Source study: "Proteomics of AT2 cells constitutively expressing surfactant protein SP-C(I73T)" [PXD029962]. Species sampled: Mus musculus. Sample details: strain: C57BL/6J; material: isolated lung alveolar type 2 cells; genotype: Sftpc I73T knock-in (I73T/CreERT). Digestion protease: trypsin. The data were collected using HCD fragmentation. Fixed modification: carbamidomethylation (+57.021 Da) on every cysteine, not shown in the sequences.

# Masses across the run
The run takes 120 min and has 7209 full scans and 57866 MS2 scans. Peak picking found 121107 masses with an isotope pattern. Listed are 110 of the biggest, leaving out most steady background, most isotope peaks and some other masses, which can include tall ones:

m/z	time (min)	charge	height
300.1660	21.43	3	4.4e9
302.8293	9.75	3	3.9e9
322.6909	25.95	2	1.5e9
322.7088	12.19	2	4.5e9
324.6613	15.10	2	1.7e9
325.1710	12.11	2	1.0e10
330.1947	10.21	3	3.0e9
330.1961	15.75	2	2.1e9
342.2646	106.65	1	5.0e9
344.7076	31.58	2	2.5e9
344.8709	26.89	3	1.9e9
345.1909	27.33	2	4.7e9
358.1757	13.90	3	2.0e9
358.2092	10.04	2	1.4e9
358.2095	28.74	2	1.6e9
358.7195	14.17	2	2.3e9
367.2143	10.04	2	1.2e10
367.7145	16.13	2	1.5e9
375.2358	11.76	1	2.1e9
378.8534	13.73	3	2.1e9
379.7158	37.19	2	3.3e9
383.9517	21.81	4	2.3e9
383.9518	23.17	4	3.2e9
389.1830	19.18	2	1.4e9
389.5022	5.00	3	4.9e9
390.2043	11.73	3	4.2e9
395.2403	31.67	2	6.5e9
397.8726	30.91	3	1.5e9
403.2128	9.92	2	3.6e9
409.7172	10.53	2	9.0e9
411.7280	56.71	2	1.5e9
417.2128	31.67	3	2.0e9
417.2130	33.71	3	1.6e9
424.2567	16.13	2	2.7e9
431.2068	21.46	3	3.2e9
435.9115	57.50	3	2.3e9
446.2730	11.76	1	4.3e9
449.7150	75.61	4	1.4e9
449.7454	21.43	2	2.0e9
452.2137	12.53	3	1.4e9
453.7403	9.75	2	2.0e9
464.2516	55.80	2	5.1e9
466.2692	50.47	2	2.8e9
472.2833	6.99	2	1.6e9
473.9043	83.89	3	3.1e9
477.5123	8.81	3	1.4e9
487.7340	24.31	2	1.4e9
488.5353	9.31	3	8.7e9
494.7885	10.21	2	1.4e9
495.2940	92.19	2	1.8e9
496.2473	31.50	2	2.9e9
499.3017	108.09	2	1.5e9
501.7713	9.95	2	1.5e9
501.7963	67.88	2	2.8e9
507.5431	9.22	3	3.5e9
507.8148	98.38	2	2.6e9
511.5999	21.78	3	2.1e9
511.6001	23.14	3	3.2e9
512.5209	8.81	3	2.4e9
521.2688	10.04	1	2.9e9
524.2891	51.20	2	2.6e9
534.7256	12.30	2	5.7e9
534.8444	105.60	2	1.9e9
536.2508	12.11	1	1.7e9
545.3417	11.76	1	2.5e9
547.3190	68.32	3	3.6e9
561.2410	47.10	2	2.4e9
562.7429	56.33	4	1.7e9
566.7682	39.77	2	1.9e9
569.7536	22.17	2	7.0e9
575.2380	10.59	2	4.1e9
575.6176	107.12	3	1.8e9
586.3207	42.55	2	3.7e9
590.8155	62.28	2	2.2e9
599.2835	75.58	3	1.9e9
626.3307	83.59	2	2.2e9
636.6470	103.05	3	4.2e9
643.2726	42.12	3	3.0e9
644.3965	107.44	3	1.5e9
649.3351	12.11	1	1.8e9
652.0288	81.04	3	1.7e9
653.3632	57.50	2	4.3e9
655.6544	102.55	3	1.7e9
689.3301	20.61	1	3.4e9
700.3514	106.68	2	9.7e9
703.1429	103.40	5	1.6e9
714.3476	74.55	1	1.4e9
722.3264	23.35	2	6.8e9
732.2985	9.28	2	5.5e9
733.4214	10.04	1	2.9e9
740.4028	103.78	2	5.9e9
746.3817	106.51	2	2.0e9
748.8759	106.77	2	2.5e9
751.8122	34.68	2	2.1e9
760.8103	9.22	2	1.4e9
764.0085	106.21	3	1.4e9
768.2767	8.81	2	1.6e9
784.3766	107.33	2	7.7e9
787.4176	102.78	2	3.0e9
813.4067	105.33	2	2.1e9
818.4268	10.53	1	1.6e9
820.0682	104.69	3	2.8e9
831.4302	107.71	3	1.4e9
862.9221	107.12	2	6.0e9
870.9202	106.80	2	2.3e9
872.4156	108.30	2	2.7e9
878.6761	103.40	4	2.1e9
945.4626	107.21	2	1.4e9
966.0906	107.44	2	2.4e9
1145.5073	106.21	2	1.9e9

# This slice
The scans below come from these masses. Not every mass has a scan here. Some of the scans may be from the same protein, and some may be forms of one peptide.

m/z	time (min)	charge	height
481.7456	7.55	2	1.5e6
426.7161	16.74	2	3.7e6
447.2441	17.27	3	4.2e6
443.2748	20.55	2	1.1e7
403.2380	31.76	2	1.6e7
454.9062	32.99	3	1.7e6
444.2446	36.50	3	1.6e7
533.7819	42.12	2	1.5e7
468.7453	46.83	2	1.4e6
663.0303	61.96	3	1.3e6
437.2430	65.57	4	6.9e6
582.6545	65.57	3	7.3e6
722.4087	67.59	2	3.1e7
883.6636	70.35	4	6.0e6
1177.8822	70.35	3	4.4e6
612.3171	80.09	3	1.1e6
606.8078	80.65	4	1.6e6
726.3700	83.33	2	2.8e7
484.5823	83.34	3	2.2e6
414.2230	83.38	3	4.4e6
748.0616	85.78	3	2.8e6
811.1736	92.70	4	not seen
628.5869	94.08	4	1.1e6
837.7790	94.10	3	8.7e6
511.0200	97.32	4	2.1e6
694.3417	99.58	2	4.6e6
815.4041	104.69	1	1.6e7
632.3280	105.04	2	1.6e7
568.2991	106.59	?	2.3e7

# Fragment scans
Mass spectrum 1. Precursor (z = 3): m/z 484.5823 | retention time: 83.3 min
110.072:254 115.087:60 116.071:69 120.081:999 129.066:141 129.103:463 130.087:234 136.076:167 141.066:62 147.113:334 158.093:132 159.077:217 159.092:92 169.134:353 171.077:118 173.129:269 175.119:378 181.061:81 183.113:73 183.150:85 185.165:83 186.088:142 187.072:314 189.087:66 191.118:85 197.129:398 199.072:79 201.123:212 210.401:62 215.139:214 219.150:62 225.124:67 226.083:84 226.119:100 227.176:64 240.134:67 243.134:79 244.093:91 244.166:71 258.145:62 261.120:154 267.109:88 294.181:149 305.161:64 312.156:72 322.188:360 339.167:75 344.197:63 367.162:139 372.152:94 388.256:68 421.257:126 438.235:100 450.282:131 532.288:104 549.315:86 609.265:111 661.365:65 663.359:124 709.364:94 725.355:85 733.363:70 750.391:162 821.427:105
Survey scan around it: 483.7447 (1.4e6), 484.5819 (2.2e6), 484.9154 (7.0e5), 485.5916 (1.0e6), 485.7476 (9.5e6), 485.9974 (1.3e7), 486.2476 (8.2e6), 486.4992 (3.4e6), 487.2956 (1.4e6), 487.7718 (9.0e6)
Candidates:
1. ESAPVFASNQVFR, 99%
Source protein: Nuclear protein MDM1 (Mdm1, Q9D067)
Annotation: F immonium = 120.081 | y1-NH3 = 158.093 | y1 = 175.119 | a2 = 189.087 | b2-H2O = 199.072 | y2-NH3 = 305.161 | y2 = 322.188 | internal PVF = 344.197 | b4-H2O = 367.162 | y3 = 421.257 | y4-NH3 = 532.288 | y4 = 549.315 | y5 = 663.359 | y6-NH3 = 733.363 | y6 = 750.391 | y7 = 821.427

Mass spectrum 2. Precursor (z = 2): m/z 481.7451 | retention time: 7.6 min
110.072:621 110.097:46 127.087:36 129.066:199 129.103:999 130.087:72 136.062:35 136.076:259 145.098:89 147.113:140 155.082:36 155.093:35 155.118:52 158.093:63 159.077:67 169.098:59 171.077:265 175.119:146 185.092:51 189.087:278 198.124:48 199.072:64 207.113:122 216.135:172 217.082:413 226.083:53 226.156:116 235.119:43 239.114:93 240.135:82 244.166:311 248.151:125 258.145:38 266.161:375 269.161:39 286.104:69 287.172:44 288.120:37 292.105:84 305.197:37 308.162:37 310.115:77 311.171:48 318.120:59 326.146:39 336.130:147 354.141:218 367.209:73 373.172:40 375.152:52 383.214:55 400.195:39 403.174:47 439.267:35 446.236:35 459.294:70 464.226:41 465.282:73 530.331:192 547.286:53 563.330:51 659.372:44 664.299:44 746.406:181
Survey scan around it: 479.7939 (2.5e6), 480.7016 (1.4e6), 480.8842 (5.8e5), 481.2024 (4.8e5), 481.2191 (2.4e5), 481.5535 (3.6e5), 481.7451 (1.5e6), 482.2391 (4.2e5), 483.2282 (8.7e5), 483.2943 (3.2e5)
Candidates:
1. TDSEASKPK, 99%
Source protein: SAFB-like transcription modulator (Sltm, Q8CH25)
Annotation: y1-H2O = 129.103 | y1-NH3 = 130.087 | y1 = 147.113 | a2 = 189.087 | b2-H2O = 199.072 | b2 = 217.082 | y2-H2O = 226.156 | y2 = 244.166 | internal ASK-H2O = 269.161 | b3-H2O = 286.104 | internal ASK = 287.172 | internal SEA = 288.120 | internal SEAS = 375.152 | y4 = 459.294 | y5 = 530.331 | y6 = 659.372 | y7 = 746.406

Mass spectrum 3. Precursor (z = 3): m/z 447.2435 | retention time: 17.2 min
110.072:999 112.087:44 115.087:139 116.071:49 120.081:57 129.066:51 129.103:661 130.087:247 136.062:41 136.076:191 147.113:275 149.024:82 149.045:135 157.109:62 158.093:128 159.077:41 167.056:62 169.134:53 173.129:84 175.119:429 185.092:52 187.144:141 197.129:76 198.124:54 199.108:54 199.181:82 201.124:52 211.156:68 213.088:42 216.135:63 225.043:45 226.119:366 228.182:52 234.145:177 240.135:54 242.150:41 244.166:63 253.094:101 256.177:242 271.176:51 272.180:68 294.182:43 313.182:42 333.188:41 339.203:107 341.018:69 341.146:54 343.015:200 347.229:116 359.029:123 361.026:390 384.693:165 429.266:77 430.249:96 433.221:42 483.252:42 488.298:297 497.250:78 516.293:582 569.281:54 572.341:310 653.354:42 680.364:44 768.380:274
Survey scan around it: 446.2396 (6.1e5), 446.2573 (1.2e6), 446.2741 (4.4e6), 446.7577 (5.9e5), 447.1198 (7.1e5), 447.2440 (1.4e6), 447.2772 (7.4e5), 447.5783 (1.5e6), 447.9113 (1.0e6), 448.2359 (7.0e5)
Candidates:
1. RVPYHDPQISK, 99%
Source protein: Nuclear protein MDM1 (Mdm1, Q9D067)
Annotation: H immonium = 110.072 | R-NH3 immonium = 112.087 | b2-NH3^2 = 120.081 | y1-H2O = 129.103 | y1-NH3 = 130.087 | Y immonium = 136.076 | y1 = 147.113 | internal VP-CO = 169.134 | internal IS-CO = 173.129 | internal DP-CO = 185.092 | internal VP = 197.129 | internal PQ-CO = 198.124 | internal IS = 201.124 | internal DP = 213.088 | y2-H2O = 216.135 | internal PQ = 226.119 | a2 = 228.182 | y2 = 234.145 | internal QI = 242.150 | internal HD = 253.094 | b2 = 256.177 | internal PQI = 339.203 | internal DPQ = 341.146 | y3 = 347.229 | b6^2 = 384.693 | b7^2 = 433.221 | a4 = 488.298 | b8^2 = 497.250 | b4 = 516.293 | y5 = 572.341 | b5 = 653.354 | b6 = 768.380

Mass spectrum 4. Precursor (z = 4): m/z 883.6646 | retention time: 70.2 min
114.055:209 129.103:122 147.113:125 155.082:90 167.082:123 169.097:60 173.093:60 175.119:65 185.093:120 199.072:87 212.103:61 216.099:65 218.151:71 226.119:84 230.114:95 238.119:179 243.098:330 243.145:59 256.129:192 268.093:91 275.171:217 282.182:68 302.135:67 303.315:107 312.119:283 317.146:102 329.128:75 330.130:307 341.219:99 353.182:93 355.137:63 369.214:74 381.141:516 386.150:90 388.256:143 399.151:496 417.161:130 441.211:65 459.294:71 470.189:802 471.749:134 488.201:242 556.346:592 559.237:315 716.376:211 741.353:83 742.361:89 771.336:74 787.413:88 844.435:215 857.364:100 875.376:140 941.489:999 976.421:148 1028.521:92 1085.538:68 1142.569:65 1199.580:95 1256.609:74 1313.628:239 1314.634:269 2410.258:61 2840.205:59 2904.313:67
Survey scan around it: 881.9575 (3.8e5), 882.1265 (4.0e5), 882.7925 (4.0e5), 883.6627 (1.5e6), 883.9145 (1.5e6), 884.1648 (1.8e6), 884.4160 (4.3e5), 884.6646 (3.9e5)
Candidates:
1. (+42.01)-AESSAATQSPSVSSSSSGAEPSALGGGGGSPGACPALGAK, 99%
Source protein: Reticulon-3 (Rtn3, Q9ES97)
Annotation: b1 = 114.055 | y1-H2O = 129.103 | y1 = 147.113 | internal PG = 155.082 | internal SP-H2O = 167.082 | internal PA = 169.097 | internal AT = 173.093 | internal SP = 185.093 | internal TQ-H2O = 212.103 | internal QS = 216.099 | y2 = 218.151 | internal PGA = 226.119 | internal TQ = 230.114 | internal PSA-H2O = 238.119 | b2 = 243.098 | internal PSA = 256.129 | y3 = 275.171 | internal PAL = 282.182 | a3 = 302.135 | b3-H2O = 312.119 | internal TQS = 317.146 | internal ACP = 329.128 | b3 = 330.130 | internal PSAL = 369.214 | internal PGAC = 386.150 | y4 = 388.256 | b4-H2O = 399.151 | b4 = 417.161 | y5 = 459.294 | b5-H2O = 470.189 | b5 = 488.201 | y6 = 556.346 | b6 = 559.237 | y7 = 716.376 | y8 = 787.413 | y9 = 844.435 | b9-H2O = 857.364 | b9 = 875.376 | y10 = 941.489 | y11 = 1028.521 | y12 = 1085.538 | y13 = 1142.569 | y14 = 1199.580 | y15 = 1256.609 | y16 = 1313.628 | y16+i = 1314.634

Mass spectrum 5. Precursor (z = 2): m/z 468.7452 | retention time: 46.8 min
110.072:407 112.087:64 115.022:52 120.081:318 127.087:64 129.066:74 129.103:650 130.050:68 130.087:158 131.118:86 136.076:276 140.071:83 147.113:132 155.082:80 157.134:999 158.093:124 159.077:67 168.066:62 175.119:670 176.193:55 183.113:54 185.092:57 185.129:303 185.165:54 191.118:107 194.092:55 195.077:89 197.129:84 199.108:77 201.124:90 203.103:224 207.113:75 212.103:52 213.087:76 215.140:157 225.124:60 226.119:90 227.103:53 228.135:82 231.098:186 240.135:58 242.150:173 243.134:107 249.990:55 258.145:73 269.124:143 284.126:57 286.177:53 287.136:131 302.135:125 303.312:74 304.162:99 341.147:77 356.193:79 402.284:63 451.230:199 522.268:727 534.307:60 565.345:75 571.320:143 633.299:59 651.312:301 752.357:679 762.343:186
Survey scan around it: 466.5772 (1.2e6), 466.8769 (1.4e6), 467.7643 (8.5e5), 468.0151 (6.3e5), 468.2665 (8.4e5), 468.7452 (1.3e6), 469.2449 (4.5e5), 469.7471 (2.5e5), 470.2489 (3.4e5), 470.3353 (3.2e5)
Candidates:
1. ALTEAFER, 99%
Source protein: Centrosomal protein of 95 kDa (Cep95, Q8BVV7)
Annotation: R-NH3 immonium = 112.087 | F immonium = 120.081 | a2 = 157.134 | y1-NH3 = 158.093 | y1 = 175.119 | b2 = 185.129 | internal LT-H2O = 197.129 | internal TE-CO = 203.103 | internal TE-H2O = 213.087 | internal LT = 215.140 | internal TE = 231.098 | internal TEA-H2O = 284.126 | b3 = 286.177 | y2-NH3 = 287.136 | internal TEA = 302.135 | y2 = 304.162 | y3 = 451.230 | y4 = 522.268 | y5-H2O = 633.299 | y5 = 651.312 | y6 = 752.357

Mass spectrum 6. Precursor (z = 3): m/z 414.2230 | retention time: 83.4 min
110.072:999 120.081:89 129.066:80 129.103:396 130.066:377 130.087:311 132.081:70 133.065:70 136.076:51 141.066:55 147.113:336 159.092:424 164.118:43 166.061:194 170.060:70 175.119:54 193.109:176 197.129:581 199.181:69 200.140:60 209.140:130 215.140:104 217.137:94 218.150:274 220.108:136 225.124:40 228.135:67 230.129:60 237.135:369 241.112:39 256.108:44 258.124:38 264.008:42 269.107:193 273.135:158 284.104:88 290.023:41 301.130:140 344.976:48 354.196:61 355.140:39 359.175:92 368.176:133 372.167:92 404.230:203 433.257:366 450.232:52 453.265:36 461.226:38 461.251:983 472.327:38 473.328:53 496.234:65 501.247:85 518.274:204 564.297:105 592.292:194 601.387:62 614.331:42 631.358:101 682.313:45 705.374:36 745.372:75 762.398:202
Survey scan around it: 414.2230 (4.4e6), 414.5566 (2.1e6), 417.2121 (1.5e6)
Candidates:
1. ELVHMINWAK, 99%
Source protein: Estrogen receptor (Esr1, P19785)
Annotation: H immonium = 110.072 | y1-H2O = 129.103 | y1-NH3 = 130.087 | y1 = 147.113 | W immonium = 159.092 | y2-H2O = 200.140 | internal VH-CO = 209.140 | a2 = 215.140 | y2 = 218.150 | b2-H2O = 225.124 | internal IN = 228.135 | internal WA-CO = 230.129 | internal VH = 237.135 | internal HM-CO = 241.112 | internal WA = 258.124 | internal HM = 269.107 | internal NW-CO = 273.135 | internal NW = 301.130 | internal MIN = 359.175 | internal VHM = 368.176 | internal NWA = 372.167 | y3 = 404.230 | y7^2 = 450.232 | b4-H2O = 461.251 | internal HMIN = 496.234 | y4-NH3 = 501.247 | y4 = 518.274 | b5-H2O = 592.292 | y5-NH3 = 614.331 | y5 = 631.358 | b6-H2O = 705.374 | y6-NH3 = 745.372 | y6 = 762.398

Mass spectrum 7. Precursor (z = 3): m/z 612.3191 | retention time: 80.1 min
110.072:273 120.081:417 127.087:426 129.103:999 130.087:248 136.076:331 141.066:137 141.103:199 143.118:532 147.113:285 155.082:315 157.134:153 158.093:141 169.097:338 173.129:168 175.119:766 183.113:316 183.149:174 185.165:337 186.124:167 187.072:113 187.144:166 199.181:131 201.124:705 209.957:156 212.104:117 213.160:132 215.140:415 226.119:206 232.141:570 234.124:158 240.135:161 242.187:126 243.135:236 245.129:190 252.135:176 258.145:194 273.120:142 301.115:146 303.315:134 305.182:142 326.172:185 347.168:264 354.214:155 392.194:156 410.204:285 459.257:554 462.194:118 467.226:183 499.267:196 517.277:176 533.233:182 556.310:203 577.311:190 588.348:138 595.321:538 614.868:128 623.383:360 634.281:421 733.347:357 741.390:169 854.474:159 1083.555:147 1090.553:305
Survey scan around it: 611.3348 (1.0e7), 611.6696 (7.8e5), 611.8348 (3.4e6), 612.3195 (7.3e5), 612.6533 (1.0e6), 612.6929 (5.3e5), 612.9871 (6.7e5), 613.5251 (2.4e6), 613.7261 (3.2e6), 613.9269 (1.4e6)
Candidates:
1. EVPAGKYPFIVTADDGR, 99%
Source protein: 5'-nucleotidase (Nt5e, Q61503)
Annotation: F immonium = 120.081 | Y immonium = 136.076 | y1-NH3 = 158.093 | y1 = 175.119 | a2 = 201.124 | internal PAG = 226.119 | y2 = 232.141 | b3 = 326.172 | y3 = 347.168 | internal PAGK = 354.214 | y4 = 462.194 | internal PAGKY = 517.277 | y5 = 533.233 | y6 = 634.281 | y7 = 733.347 | y10 = 1090.553

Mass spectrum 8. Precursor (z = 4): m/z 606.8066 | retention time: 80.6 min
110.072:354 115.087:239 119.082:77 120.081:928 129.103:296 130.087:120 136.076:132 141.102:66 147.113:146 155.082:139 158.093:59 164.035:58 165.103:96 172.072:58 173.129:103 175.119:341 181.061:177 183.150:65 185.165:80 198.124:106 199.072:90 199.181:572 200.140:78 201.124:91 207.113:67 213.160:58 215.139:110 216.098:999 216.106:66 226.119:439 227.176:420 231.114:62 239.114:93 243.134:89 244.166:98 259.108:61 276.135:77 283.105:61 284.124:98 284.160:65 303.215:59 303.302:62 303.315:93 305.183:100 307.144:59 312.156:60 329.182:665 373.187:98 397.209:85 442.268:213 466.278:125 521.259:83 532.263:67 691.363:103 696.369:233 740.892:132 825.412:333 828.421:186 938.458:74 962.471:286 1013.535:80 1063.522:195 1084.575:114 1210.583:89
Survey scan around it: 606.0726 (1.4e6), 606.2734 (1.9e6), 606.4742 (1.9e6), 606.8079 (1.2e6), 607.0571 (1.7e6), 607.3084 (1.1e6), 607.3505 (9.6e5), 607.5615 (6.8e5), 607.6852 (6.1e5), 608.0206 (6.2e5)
Candidates:
1. SQIIPQFQGNTFTHETEYKR, 99%
Source protein: Nuclear protein MDM1 (Mdm1, Q9D067)
Annotation: H immonium = 110.072 | F immonium = 120.081 | Y immonium = 136.076 | y1-NH3 = 158.093 | internal GN = 172.072 | y1 = 175.119 | internal PQ-CO = 198.124 | b2-NH3 = 199.072 | internal II-CO = 199.181 | b2 = 216.098 | internal PQ = 226.119 | internal II = 227.176 | internal TH = 239.114 | internal QF = 276.135 | y2 = 303.215 | b3-NH3 = 312.156 | b3 = 329.182 | internal PQF = 373.187 | b4 = 442.268 | y3 = 466.278 | y8^2 = 532.263 | y5 = 696.369 | y6 = 825.412 | y7 = 962.471 | y8 = 1063.522 | y9 = 1210.583

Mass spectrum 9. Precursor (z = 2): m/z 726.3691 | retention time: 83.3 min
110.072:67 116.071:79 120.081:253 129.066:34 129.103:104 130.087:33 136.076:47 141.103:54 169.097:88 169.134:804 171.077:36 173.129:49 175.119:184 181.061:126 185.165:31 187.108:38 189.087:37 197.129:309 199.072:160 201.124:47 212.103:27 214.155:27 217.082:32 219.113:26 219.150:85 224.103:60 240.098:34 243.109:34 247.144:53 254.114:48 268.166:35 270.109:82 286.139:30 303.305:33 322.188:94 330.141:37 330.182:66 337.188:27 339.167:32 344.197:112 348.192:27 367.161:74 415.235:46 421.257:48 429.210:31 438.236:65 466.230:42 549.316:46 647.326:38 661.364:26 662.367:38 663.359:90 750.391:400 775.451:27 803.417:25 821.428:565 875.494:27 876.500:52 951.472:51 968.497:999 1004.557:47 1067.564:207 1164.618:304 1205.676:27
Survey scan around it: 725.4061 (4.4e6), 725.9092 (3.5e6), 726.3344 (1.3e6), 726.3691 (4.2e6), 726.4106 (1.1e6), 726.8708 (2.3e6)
Same neutral mass as scan 1, in a different charge state and at about the same time. Shared peaks include that scan's y1, y2, y3, y4, y5, y6 and y7.
Candidates:
1. ESAPVFASNQVFR, 99%
Source protein: Nuclear protein MDM1 (Mdm1, Q9D067)
Annotation: F immonium = 120.081 | internal AP-CO = 141.103 | internal AP = 169.097 | internal PV-CO = 169.134 | y1 = 175.119 | a2 = 189.087 | internal PV = 197.129 | b2-H2O = 199.072 | b2 = 217.082 | internal FA = 219.113 | internal VF-CO = 219.150 | internal NQ = 243.109 | internal VF = 247.144 | internal APV = 268.166 | b3-H2O = 270.109 | y2 = 322.188 | internal SNQ = 330.141 | internal PVF = 344.197 | b4-H2O = 367.161 | internal APVF = 415.235 | y3 = 421.257 | internal SNQV = 429.210 | b5-H2O = 466.230 | y4 = 549.316 | y5 = 663.359 | y6 = 750.391 | y7-H2O = 803.417 | y7 = 821.428 | y8-NH3 = 951.472 | y8 = 968.497 | y9 = 1067.564 | y10 = 1164.618

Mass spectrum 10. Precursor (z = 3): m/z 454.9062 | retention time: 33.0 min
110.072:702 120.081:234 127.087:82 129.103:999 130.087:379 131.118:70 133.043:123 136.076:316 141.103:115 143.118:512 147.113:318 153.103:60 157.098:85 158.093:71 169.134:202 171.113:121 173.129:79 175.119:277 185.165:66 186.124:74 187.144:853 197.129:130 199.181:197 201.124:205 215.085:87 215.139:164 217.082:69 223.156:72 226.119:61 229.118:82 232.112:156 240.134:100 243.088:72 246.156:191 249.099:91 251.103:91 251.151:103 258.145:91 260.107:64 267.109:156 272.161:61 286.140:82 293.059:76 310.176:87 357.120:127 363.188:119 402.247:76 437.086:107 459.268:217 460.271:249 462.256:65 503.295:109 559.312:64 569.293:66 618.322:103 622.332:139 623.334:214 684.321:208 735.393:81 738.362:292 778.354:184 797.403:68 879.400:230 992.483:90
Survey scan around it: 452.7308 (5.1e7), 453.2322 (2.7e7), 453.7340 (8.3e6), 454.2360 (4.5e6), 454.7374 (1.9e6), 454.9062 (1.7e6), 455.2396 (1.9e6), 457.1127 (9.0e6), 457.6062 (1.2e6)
Candidates:
1. TLGVITCDKEAR, 99%
Source protein: Armadillo repeat-containing protein 3 (Armc3, A2AU72)
Annotation: C(cam) immonium = 133.043 | y1-NH3 = 158.093 | y1 = 175.119 | a2 = 187.144 | b2-H2O = 197.129 | b2 = 215.139 | y2 = 246.156 | b3 = 272.161 | y4 = 503.295 | y5 = 618.322 | y11-H2O^2 = 622.332 | y6 = 778.354 | y7 = 879.400 | y8 = 992.483

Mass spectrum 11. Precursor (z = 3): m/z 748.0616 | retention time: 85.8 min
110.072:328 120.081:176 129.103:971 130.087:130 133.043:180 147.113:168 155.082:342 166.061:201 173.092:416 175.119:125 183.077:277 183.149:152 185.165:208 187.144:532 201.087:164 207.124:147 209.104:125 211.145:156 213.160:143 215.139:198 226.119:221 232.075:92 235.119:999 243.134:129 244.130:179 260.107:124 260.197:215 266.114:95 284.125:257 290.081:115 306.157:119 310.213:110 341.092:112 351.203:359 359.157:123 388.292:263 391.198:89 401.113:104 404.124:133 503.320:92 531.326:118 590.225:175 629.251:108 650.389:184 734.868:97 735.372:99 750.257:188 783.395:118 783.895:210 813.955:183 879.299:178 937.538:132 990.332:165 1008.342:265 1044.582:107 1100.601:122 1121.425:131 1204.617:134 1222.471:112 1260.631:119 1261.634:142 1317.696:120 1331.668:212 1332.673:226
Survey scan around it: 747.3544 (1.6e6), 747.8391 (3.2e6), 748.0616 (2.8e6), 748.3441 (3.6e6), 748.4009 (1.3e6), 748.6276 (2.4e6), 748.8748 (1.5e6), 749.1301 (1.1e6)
Candidates:
1. VCENIPIVLCGNKVDIKDR, 90%
Source protein: GTP-binding nuclear protein Ran (Ran, P62827)
Annotation: C(cam) immonium = 133.043 | y1 = 175.119 | b2 = 260.107 | y4 = 531.326 | y14^2 = 813.955 | y9 = 1044.582 | y10 = 1204.617 | y11 = 1317.696

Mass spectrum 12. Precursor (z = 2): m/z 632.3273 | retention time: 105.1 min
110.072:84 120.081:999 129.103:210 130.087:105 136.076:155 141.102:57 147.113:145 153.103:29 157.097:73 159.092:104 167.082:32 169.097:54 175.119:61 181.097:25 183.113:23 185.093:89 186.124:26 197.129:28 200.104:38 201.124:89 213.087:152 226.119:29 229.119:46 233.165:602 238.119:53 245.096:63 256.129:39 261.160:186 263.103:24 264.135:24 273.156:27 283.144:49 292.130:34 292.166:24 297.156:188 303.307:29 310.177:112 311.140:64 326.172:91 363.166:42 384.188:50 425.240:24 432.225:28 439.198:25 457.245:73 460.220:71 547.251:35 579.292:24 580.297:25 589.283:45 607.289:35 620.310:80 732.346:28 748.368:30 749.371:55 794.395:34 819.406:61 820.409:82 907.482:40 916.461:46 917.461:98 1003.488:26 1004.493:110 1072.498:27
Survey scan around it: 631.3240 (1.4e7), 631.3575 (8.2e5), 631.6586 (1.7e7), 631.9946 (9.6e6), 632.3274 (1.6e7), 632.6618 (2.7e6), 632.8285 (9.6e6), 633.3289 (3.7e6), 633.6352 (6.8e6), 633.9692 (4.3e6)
Candidates:
1. FLSPAQYFYK, 99%
Source protein: Nuclear protein MDM1 (Mdm1, Q9D067)
Annotation: F immonium = 120.081 | y1-H2O = 129.103 | y1-NH3 = 130.087 | Y immonium = 136.076 | internal PA-CO = 141.102 | y1 = 147.113 | internal SP-CO = 157.097 | internal SP-H2O = 167.082 | internal PA = 169.097 | internal LS-H2O = 183.113 | internal SP = 185.093 | internal AQ = 200.104 | internal LS = 201.124 | a2 = 233.165 | internal SPA-H2O = 238.119 | internal SPA = 256.129 | b2 = 261.160 | internal QY-CO = 264.135 | internal YF-CO = 283.144 | internal QY = 292.130 | y2-H2O = 292.166 | internal PAQ = 297.156 | y2 = 310.177 | internal YF = 311.140 | internal AQY = 363.166 | internal SPAQ = 384.188 | internal QYF = 439.198 | y3 = 457.245 | internal PAQY = 460.220 | internal PAQYF = 607.289 | y4 = 620.310 | y5 = 748.368 | y6 = 819.406 | y7 = 916.461 | y8 = 1003.488

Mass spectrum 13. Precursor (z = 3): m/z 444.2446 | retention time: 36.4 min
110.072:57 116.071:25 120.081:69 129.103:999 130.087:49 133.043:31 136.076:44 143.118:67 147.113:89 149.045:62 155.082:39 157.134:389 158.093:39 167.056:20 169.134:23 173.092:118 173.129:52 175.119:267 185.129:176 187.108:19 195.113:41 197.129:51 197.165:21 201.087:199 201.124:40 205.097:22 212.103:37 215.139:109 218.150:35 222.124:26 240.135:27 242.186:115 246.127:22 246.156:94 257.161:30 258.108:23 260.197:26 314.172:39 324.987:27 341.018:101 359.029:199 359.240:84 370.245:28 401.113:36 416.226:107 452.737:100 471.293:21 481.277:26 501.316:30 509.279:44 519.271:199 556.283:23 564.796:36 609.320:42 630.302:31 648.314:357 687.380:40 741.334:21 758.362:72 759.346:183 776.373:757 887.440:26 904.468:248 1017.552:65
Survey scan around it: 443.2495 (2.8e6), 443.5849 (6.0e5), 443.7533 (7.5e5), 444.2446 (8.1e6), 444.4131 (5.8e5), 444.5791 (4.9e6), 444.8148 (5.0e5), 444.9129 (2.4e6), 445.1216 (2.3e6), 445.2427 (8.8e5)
Candidates:
1. LAELKQECLAR, 99%
Source protein: SAP domain-containing ribonucleoprotein (Sarnp, Q9D1J3)
Annotation: C(cam) immonium = 133.043 | a2 = 157.134 | y1-NH3 = 158.093 | internal AE-CO = 173.092 | y1 = 175.119 | b2 = 185.129 | internal AE = 201.087 | internal LK = 242.186 | y2 = 246.156 | internal KQ = 257.161 | internal QE = 258.108 | b3 = 314.172 | y3 = 359.240 | internal LKQ = 370.245 | y7^2 = 452.737 | y8^2 = 509.279 | y4 = 519.271 | y9-H2O^2 = 564.796 | y10^2 = 609.320 | y5-H2O = 630.302 | y5 = 648.314 | y6-H2O = 758.362 | y6-NH3 = 759.346 | y6 = 776.373 | y7-NH3 = 887.440 | y7 = 904.468 | y8 = 1017.552

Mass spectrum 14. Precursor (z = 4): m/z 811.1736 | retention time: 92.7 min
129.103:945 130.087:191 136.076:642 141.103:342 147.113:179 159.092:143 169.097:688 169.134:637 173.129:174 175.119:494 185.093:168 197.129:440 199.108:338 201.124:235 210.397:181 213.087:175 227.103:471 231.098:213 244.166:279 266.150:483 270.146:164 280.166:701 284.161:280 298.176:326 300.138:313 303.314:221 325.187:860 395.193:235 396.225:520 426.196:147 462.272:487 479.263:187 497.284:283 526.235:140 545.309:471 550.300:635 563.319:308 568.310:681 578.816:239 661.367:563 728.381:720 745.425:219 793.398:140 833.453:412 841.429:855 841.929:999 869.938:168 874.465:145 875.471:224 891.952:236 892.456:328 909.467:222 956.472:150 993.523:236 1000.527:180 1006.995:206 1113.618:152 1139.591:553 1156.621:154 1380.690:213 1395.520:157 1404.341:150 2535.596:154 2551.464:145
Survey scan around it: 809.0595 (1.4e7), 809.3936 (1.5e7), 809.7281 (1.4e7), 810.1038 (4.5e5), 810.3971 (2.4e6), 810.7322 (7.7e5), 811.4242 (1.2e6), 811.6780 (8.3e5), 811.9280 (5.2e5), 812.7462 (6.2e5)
Candidates:
1. TAPVQAPPAPVTVTETPEPAMPSGVYRPPGAR, 90%
Source protein: Protein CDV3 (Cdv3, Q4VAA2)
Annotation: Y immonium = 136.076 | y1 = 175.119 | internal APP = 266.150 | b3 = 270.146 | internal PVT-H2O = 280.166 | internal PVT = 298.176 | internal PAM = 300.138 | internal PVQ = 325.187 | internal PEPA = 395.193 | internal APVQ = 396.225 | internal PPAPV = 462.272 | b5-H2O = 479.263 | y5 = 497.284 | internal PEPAM = 526.235 | b6-H2O = 550.300 | internal PPAPVT = 563.319 | b6 = 568.310 | y11^2 = 578.816 | y14^2 = 728.381 | b9 = 833.453 | y16^2 = 841.429 | y16^2+i = 841.929 | y17^2 = 891.952 | y17^2+i = 892.456 | y18^2 = 956.472 | y19^2 = 1006.995 | y11-NH3 = 1139.591 | y11 = 1156.621

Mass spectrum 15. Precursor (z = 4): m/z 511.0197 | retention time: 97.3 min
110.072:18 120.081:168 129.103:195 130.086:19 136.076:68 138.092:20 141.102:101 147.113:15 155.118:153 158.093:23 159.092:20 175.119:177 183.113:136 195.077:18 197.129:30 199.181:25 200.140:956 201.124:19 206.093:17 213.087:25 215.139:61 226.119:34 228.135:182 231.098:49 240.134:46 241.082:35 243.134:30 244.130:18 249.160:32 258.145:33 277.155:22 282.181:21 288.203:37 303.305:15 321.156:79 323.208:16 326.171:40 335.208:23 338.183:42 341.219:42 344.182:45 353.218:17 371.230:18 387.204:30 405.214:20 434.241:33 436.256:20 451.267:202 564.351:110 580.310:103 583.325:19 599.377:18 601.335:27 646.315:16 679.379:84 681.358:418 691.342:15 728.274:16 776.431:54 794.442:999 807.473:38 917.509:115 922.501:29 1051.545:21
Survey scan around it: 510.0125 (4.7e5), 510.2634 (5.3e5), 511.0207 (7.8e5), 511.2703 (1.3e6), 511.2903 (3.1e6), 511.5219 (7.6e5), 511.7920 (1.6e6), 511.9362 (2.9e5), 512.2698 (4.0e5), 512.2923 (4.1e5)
Candidates:
1. EKLTFLEEEDKDLYIR, 99%
Source protein: Dipeptidyl peptidase 3 (Dpp3, Q99KK7)
Annotation: F immonium = 120.081 | Y immonium = 136.076 | y1-NH3 = 158.093 | y1 = 175.119 | b2-H2O = 240.134 | b2 = 258.145 | y2 = 288.203 | b3-H2O = 353.218 | b3 = 371.230 | y3-NH3 = 434.241 | y3 = 451.267 | y4 = 564.351 | b5-H2O = 601.335 | y10-H2O^2 = 646.315 | y5 = 679.379 | y6 = 807.473 | y7 = 922.501 | y8 = 1051.545

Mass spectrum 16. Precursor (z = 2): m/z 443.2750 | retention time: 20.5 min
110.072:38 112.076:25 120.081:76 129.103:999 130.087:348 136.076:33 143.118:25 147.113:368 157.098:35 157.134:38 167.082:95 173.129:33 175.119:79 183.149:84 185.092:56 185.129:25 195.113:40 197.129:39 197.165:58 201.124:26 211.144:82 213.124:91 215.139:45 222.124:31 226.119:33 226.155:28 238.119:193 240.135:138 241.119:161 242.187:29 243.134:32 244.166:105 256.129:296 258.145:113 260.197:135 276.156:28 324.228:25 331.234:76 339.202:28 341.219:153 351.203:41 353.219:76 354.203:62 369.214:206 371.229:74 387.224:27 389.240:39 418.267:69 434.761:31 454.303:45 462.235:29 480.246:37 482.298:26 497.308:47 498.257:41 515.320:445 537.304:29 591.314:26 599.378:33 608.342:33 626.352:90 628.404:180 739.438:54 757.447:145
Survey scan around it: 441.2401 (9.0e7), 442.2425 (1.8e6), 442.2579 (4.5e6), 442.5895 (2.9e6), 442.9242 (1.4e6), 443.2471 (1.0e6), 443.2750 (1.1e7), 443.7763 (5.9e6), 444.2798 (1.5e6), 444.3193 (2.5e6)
Candidates:
1. KELPSALK, 99%
Source protein: Annexin A2 (Anxa2, P07356)
Annotation: y1-H2O = 129.103 | y1-NH3 = 130.087 | y1 = 147.113 | internal PS-CO = 157.098 | internal AL-CO = 157.134 | internal PS-H2O = 167.082 | internal LP-CO = 183.149 | internal PS = 185.092 | internal AL = 185.129 | y4-NH3^2 = 201.124 | internal LP = 211.144 | internal EL-CO = 215.139 | internal PSA-H2O = 238.119 | b2-H2O = 240.135 | b2-NH3 = 241.119 | y2-H2O = 242.187 | internal EL = 243.134 | internal PSA = 256.129 | b2 = 258.145 | y2 = 260.197 | y3 = 331.234 | b3-H2O = 353.219 | b3-NH3 = 354.203 | internal LPSA = 369.214 | b3 = 371.229 | y4 = 418.267 | prec-NH3^2 = 434.761 | y5-H2O = 497.308 | y5 = 515.320 | b5-H2O = 537.304 | b6-H2O = 608.342 | b6 = 626.352 | y6 = 628.404 | b7 = 739.438 | y7 = 757.447

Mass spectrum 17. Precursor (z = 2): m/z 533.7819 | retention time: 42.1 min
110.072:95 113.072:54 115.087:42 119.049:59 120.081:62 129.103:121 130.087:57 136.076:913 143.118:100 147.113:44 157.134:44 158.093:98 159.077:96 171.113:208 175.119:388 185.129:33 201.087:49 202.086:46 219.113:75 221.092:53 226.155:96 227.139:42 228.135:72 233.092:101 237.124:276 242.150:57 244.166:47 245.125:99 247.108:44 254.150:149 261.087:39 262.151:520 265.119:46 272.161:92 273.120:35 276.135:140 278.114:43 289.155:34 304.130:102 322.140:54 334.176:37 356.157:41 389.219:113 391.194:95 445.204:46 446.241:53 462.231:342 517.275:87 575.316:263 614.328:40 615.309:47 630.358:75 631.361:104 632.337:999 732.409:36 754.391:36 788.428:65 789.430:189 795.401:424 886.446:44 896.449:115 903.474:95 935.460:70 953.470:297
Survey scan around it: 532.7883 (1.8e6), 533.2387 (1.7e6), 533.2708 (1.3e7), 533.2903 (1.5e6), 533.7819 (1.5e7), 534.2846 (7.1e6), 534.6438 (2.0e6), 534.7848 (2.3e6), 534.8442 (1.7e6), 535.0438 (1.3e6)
Candidates:
1. LGTYGLAESR, 99%
Source protein: Solute carrier family 25 member 35 (Slc25a35, Q5SWT3)
Annotation: Y immonium = 136.076 | a2 = 143.118 | internal LA-CO = 157.134 | y1-NH3 = 158.093 | internal GT = 159.077 | b2 = 171.113 | y1 = 175.119 | internal LA = 185.129 | internal AE = 201.087 | internal YG = 221.092 | internal TY-CO = 237.124 | internal GLA = 242.150 | a3 = 244.166 | y2-NH3 = 245.125 | internal TY-H2O = 247.108 | b3-H2O = 254.150 | y2 = 262.151 | internal TY = 265.119 | b3 = 272.161 | internal GTY-H2O = 304.130 | internal GTY = 322.140 | internal YGL = 334.176 | y3 = 391.194 | y4-NH3 = 445.204 | y4 = 462.231 | y5 = 575.316 | y6-H2O = 614.328 | y6-NH3 = 615.309 | y6 = 632.337 | y7 = 795.401 | y8 = 896.449 | y9-H2O = 935.460 | y9 = 953.470

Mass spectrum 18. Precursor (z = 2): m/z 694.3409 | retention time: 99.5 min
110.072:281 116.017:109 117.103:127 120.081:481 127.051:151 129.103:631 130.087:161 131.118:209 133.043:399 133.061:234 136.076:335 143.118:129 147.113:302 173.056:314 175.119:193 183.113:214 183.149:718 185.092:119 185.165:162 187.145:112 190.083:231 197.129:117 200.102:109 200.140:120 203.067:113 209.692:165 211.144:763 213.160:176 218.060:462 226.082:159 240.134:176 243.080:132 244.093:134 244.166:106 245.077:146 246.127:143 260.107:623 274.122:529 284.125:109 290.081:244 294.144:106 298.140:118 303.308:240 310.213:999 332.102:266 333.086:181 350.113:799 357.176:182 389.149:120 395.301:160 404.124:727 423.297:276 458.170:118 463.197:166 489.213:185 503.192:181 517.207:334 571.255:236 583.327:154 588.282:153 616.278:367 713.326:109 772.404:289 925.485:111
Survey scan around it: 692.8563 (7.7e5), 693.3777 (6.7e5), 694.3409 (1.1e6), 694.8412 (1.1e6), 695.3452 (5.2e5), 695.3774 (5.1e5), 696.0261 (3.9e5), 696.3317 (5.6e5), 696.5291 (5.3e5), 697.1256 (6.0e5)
Against scan 11, this peptide measures about 854.50 Da lighter. Recurring here: that scan's b2. Moved by the same mass: scan 11's y9 to 190.083 (y2 here), y10 to 350.113 (y3 here), y11 to 463.197 (y4 here).
Candidates:
1. VCENIPIVLCGN, 99%
Source protein: GTP-binding nuclear protein Ran (Ran, P62827) (or a close relative)
Annotation: C(cam) immonium = 133.043 | y1 = 133.061 | y2-NH3 = 173.056 | y2 = 190.083 | b2 = 260.107 | internal PIV = 310.213 | y3-H2O = 332.102 | y3-NH3 = 333.086 | y3 = 350.113 | internal ENI = 357.176 | b3 = 389.149 | internal CEN = 404.124 | internal IPIV = 423.297 | y4 = 463.197 | b4 = 503.192 | internal CENI = 517.207 | internal PIVLC = 583.327 | a5 = 588.282 | b5 = 616.278 | b6 = 713.326 | y7 = 772.404 | b8 = 925.485

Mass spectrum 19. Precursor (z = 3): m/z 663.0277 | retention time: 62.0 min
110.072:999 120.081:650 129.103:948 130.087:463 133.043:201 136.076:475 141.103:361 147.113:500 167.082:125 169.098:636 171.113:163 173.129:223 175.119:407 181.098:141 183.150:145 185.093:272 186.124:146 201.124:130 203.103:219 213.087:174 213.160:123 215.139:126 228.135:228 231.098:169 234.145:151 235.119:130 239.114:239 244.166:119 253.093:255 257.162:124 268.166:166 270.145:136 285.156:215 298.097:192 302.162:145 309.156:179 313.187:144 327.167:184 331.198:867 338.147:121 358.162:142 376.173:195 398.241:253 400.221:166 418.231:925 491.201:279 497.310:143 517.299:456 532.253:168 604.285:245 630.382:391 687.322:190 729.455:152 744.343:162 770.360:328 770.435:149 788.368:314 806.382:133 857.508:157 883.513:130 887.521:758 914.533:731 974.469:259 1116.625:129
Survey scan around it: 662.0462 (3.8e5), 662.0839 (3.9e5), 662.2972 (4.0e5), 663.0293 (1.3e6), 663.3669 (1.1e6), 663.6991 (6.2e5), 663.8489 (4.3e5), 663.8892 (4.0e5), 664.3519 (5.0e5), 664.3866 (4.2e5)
Candidates:
1. THHDLTTPAVGGAVLVSPSK, 99%
Source protein: Nuclear protein MDM1 (Mdm1, Q9D067)
Annotation: H immonium = 110.072 | y1-H2O = 129.103 | y1-NH3 = 130.087 | internal PA-CO = 141.103 | y1 = 147.113 | internal SP-H2O = 167.082 | internal PA = 169.098 | internal AV = 171.113 | internal SP = 185.093 | internal TT = 203.103 | internal VL = 213.160 | internal LT = 215.139 | internal AVG = 228.135 | y2 = 234.145 | b2 = 239.114 | internal HD = 253.093 | internal PAV = 268.166 | internal TPA = 270.145 | internal AVGG = 285.156 | y3-H2O = 313.187 | y3 = 331.198 | b3-H2O = 358.162 | b3 = 376.173 | y4-H2O = 400.221 | y4 = 418.231 | b4 = 491.201 | y5 = 517.299 | b5 = 604.285 | y6 = 630.382 | b6-H2O = 687.322 | y7 = 729.455 | b7-H2O = 788.368 | b7 = 806.382 | y9 = 857.508 | y10 = 914.533 | b9 = 974.469

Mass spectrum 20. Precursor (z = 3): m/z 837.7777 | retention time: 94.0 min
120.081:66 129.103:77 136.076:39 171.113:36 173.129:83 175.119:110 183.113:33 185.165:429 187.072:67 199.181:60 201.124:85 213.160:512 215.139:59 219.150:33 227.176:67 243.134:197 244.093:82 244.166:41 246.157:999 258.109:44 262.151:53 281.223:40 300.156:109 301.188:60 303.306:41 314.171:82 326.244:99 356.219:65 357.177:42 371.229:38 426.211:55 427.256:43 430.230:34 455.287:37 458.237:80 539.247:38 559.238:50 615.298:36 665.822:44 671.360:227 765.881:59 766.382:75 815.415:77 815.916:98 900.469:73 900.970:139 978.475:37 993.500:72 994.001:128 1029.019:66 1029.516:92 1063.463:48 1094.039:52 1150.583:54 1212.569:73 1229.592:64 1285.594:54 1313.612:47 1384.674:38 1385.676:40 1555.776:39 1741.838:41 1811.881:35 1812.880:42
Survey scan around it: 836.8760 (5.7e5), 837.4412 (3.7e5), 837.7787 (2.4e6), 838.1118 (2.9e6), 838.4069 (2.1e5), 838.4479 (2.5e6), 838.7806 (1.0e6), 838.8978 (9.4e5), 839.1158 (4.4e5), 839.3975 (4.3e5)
Candidates:
1. VLLEAGEGLVTVTPTTGSDGRPDAR, 99%
Source protein: Dipeptidyl peptidase 3 (Dpp3, Q99KK7)
Annotation: internal GL = 171.113 | internal VT-CO = 173.129 | y1 = 175.119 | internal VT-H2O = 183.113 | a2 = 185.165 | internal GE = 187.072 | internal LL-CO = 199.181 | internal VT = 201.124 | b2 = 213.160 | internal LE-CO = 215.139 | internal LL = 227.176 | internal LE = 243.134 | internal GEG = 244.093 | y2 = 246.157 | internal EAG = 258.109 | internal EGL = 300.156 | internal LEA = 314.171 | b3 = 326.244 | internal LLE = 356.219 | internal GEGL = 357.177 | internal GLVT = 371.229 | internal DGRP = 426.211 | internal LLEA = 427.256 | b4 = 455.287 | y4 = 458.237 | internal PTTGSD = 559.238 | y12^2 = 615.298 | y13^2 = 665.822 | y6 = 671.360 | y15^2 = 765.881 | y15^2+i = 766.382 | y16^2 = 815.415 | y16^2+i = 815.916 | y18^2 = 900.469 | y18^2+i = 900.970 | y20^2 = 993.500 | y20^2+i = 994.001 | y21^2 = 1029.019 | y21^2+i = 1029.516 | y12-NH3 = 1212.569 | y12 = 1229.592 | y13-NH3 = 1313.612

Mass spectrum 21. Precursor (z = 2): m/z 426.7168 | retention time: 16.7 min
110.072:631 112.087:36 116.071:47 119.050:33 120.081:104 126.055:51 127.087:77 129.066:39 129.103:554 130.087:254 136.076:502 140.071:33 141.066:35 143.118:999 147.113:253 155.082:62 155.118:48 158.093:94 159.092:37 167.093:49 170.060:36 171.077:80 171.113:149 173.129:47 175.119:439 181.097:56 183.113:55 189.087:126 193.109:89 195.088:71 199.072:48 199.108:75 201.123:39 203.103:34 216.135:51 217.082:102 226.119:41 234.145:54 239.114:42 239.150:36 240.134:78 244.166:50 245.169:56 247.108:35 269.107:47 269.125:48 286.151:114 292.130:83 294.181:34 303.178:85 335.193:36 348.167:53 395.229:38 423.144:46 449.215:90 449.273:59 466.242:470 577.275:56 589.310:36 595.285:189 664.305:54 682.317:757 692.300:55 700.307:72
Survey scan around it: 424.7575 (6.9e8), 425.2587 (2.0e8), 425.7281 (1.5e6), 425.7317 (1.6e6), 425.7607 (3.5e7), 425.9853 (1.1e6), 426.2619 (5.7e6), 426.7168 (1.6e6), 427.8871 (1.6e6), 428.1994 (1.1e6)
Candidates:
1. GLSEYQR, 99%
Source protein: Nuclear protein MDM1 (Mdm1, Q9D067)
Annotation: R-NH3 immonium = 112.087 | Y immonium = 136.076 | a2 = 143.118 | y1-NH3 = 158.093 | b2 = 171.113 | internal LS-CO = 173.129 | y1 = 175.119 | internal LS-H2O = 183.113 | internal SE-CO = 189.087 | internal SE-H2O = 199.072 | internal LS = 201.123 | internal SE = 217.082 | b3-H2O = 240.134 | y2-NH3 = 286.151 | internal YQ = 292.130 | y2 = 303.178 | y3-NH3 = 449.215 | y3 = 466.242 | y4-H2O = 577.275 | y4 = 595.285 | y5-H2O = 664.305 | y5 = 682.317

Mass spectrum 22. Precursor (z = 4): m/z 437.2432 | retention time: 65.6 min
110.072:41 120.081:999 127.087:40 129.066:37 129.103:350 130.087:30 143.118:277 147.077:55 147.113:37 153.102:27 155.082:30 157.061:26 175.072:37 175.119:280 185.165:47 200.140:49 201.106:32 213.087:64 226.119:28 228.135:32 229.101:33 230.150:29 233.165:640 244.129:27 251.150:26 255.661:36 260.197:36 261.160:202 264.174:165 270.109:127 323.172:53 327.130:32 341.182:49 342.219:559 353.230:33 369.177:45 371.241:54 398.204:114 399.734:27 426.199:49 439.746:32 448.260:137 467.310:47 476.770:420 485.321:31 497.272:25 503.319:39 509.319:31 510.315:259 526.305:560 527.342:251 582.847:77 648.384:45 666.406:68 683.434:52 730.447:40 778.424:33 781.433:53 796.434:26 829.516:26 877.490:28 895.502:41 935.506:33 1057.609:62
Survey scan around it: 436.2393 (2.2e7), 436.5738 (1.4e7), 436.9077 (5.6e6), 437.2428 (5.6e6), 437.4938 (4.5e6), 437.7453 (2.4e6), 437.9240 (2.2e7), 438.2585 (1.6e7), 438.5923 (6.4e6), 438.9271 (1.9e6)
Candidates:
1. GLSSDTKPMVNLDKLK, 90%
Source protein: SAP domain-containing ribonucleoprotein (Sarnp, Q9D1J3)
Annotation: y1-H2O = 129.103 | y1-NH3 = 130.087 | a2 = 143.118 | y1 = 147.113 | b2-H2O = 153.102 | a3 = 230.150 | y2 = 260.197 | y4 = 503.319 | y6 = 730.447 | y7 = 829.516 | y9 = 1057.609

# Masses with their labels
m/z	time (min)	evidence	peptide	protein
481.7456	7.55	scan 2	TDSEASKPK	Sltm
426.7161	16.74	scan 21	GLSEYQR	Mdm1
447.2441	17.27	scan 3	RVPYHDPQISK	Mdm1
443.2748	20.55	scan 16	KELPSALK	Anxa2
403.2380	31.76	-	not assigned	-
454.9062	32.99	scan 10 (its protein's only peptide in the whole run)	TLGVITCDKEAR	Armc3 (rests on one peptide)
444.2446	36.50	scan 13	LAELKQECLAR	Sarnp
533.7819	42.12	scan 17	LGTYGLAESR	Slc25a35
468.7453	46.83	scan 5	ALTEAFER	Cep95
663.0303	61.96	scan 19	THHDLTTPAVGGAVLVSPSK	Mdm1
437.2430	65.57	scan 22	GLSSDTKPMVNLDKLK	Sarnp
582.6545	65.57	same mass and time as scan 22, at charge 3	GLSSDTKPMVNLDKLK	Sarnp
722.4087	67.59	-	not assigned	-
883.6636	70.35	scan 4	(+42.01)-AESSAATQSPSVSSSSSGAEPSALGGGGGSPGACPALGAK	Rtn3
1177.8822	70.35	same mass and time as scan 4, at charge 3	(+42.01)-AESSAATQSPSVSSSSSGAEPSALGGGGGSPGACPALGAK	Rtn3
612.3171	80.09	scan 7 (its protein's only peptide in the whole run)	EVPAGKYPFIVTADDGR	Nt5e (rests on one peptide)
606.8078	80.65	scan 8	SQIIPQFQGNTFTHETEYKR	Mdm1
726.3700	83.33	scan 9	ESAPVFASNQVFR	Mdm1
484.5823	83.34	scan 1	ESAPVFASNQVFR	Mdm1
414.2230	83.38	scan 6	ELVHMINWAK	Esr1
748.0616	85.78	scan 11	VCENIPIVLCGNKVDIKDR	Ran
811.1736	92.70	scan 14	TAPVQAPPAPVTVTETPEPAMPSGVYRPPGAR	Cdv3
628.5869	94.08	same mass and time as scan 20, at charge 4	VLLEAGEGLVTVTPTTGSDGRPDAR	Dpp3
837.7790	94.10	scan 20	VLLEAGEGLVTVTPTTGSDGRPDAR	Dpp3
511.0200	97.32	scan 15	EKLTFLEEEDKDLYIR	Dpp3
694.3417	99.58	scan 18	VCENIPIVLCGN	Ran (or a close relative)
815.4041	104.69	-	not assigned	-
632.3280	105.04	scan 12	FLSPAQYFYK	Mdm1
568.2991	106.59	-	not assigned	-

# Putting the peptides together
- Scans 1, 3, 8, 9, 12, 19 and 21: 6 peptides of Nuclear protein MDM1 (Mdm1, Q9D067). These scans cover residues 7-13, 57-67, 206-218, 221-240, 313-322 and 523-542 of its 708 residues.
- Scans 11 and 18: 2 peptides of GTP-binding nuclear protein Ran (Ran, P62827). These scans cover residues 111-129 of its 216 residues. 1 of the peptides could also come from a close relative.
- Scans 13 and 22: 2 peptides of SAP domain-containing ribonucleoprotein (Sarnp, Q9D1J3). These scans cover residues 13-23 and 136-151 of its 210 residues.
- Scans 15 and 20: 2 peptides of Dipeptidyl peptidase 3 (Dpp3, Q99KK7). These scans cover residues 422-437 and 578-602 of its 738 residues.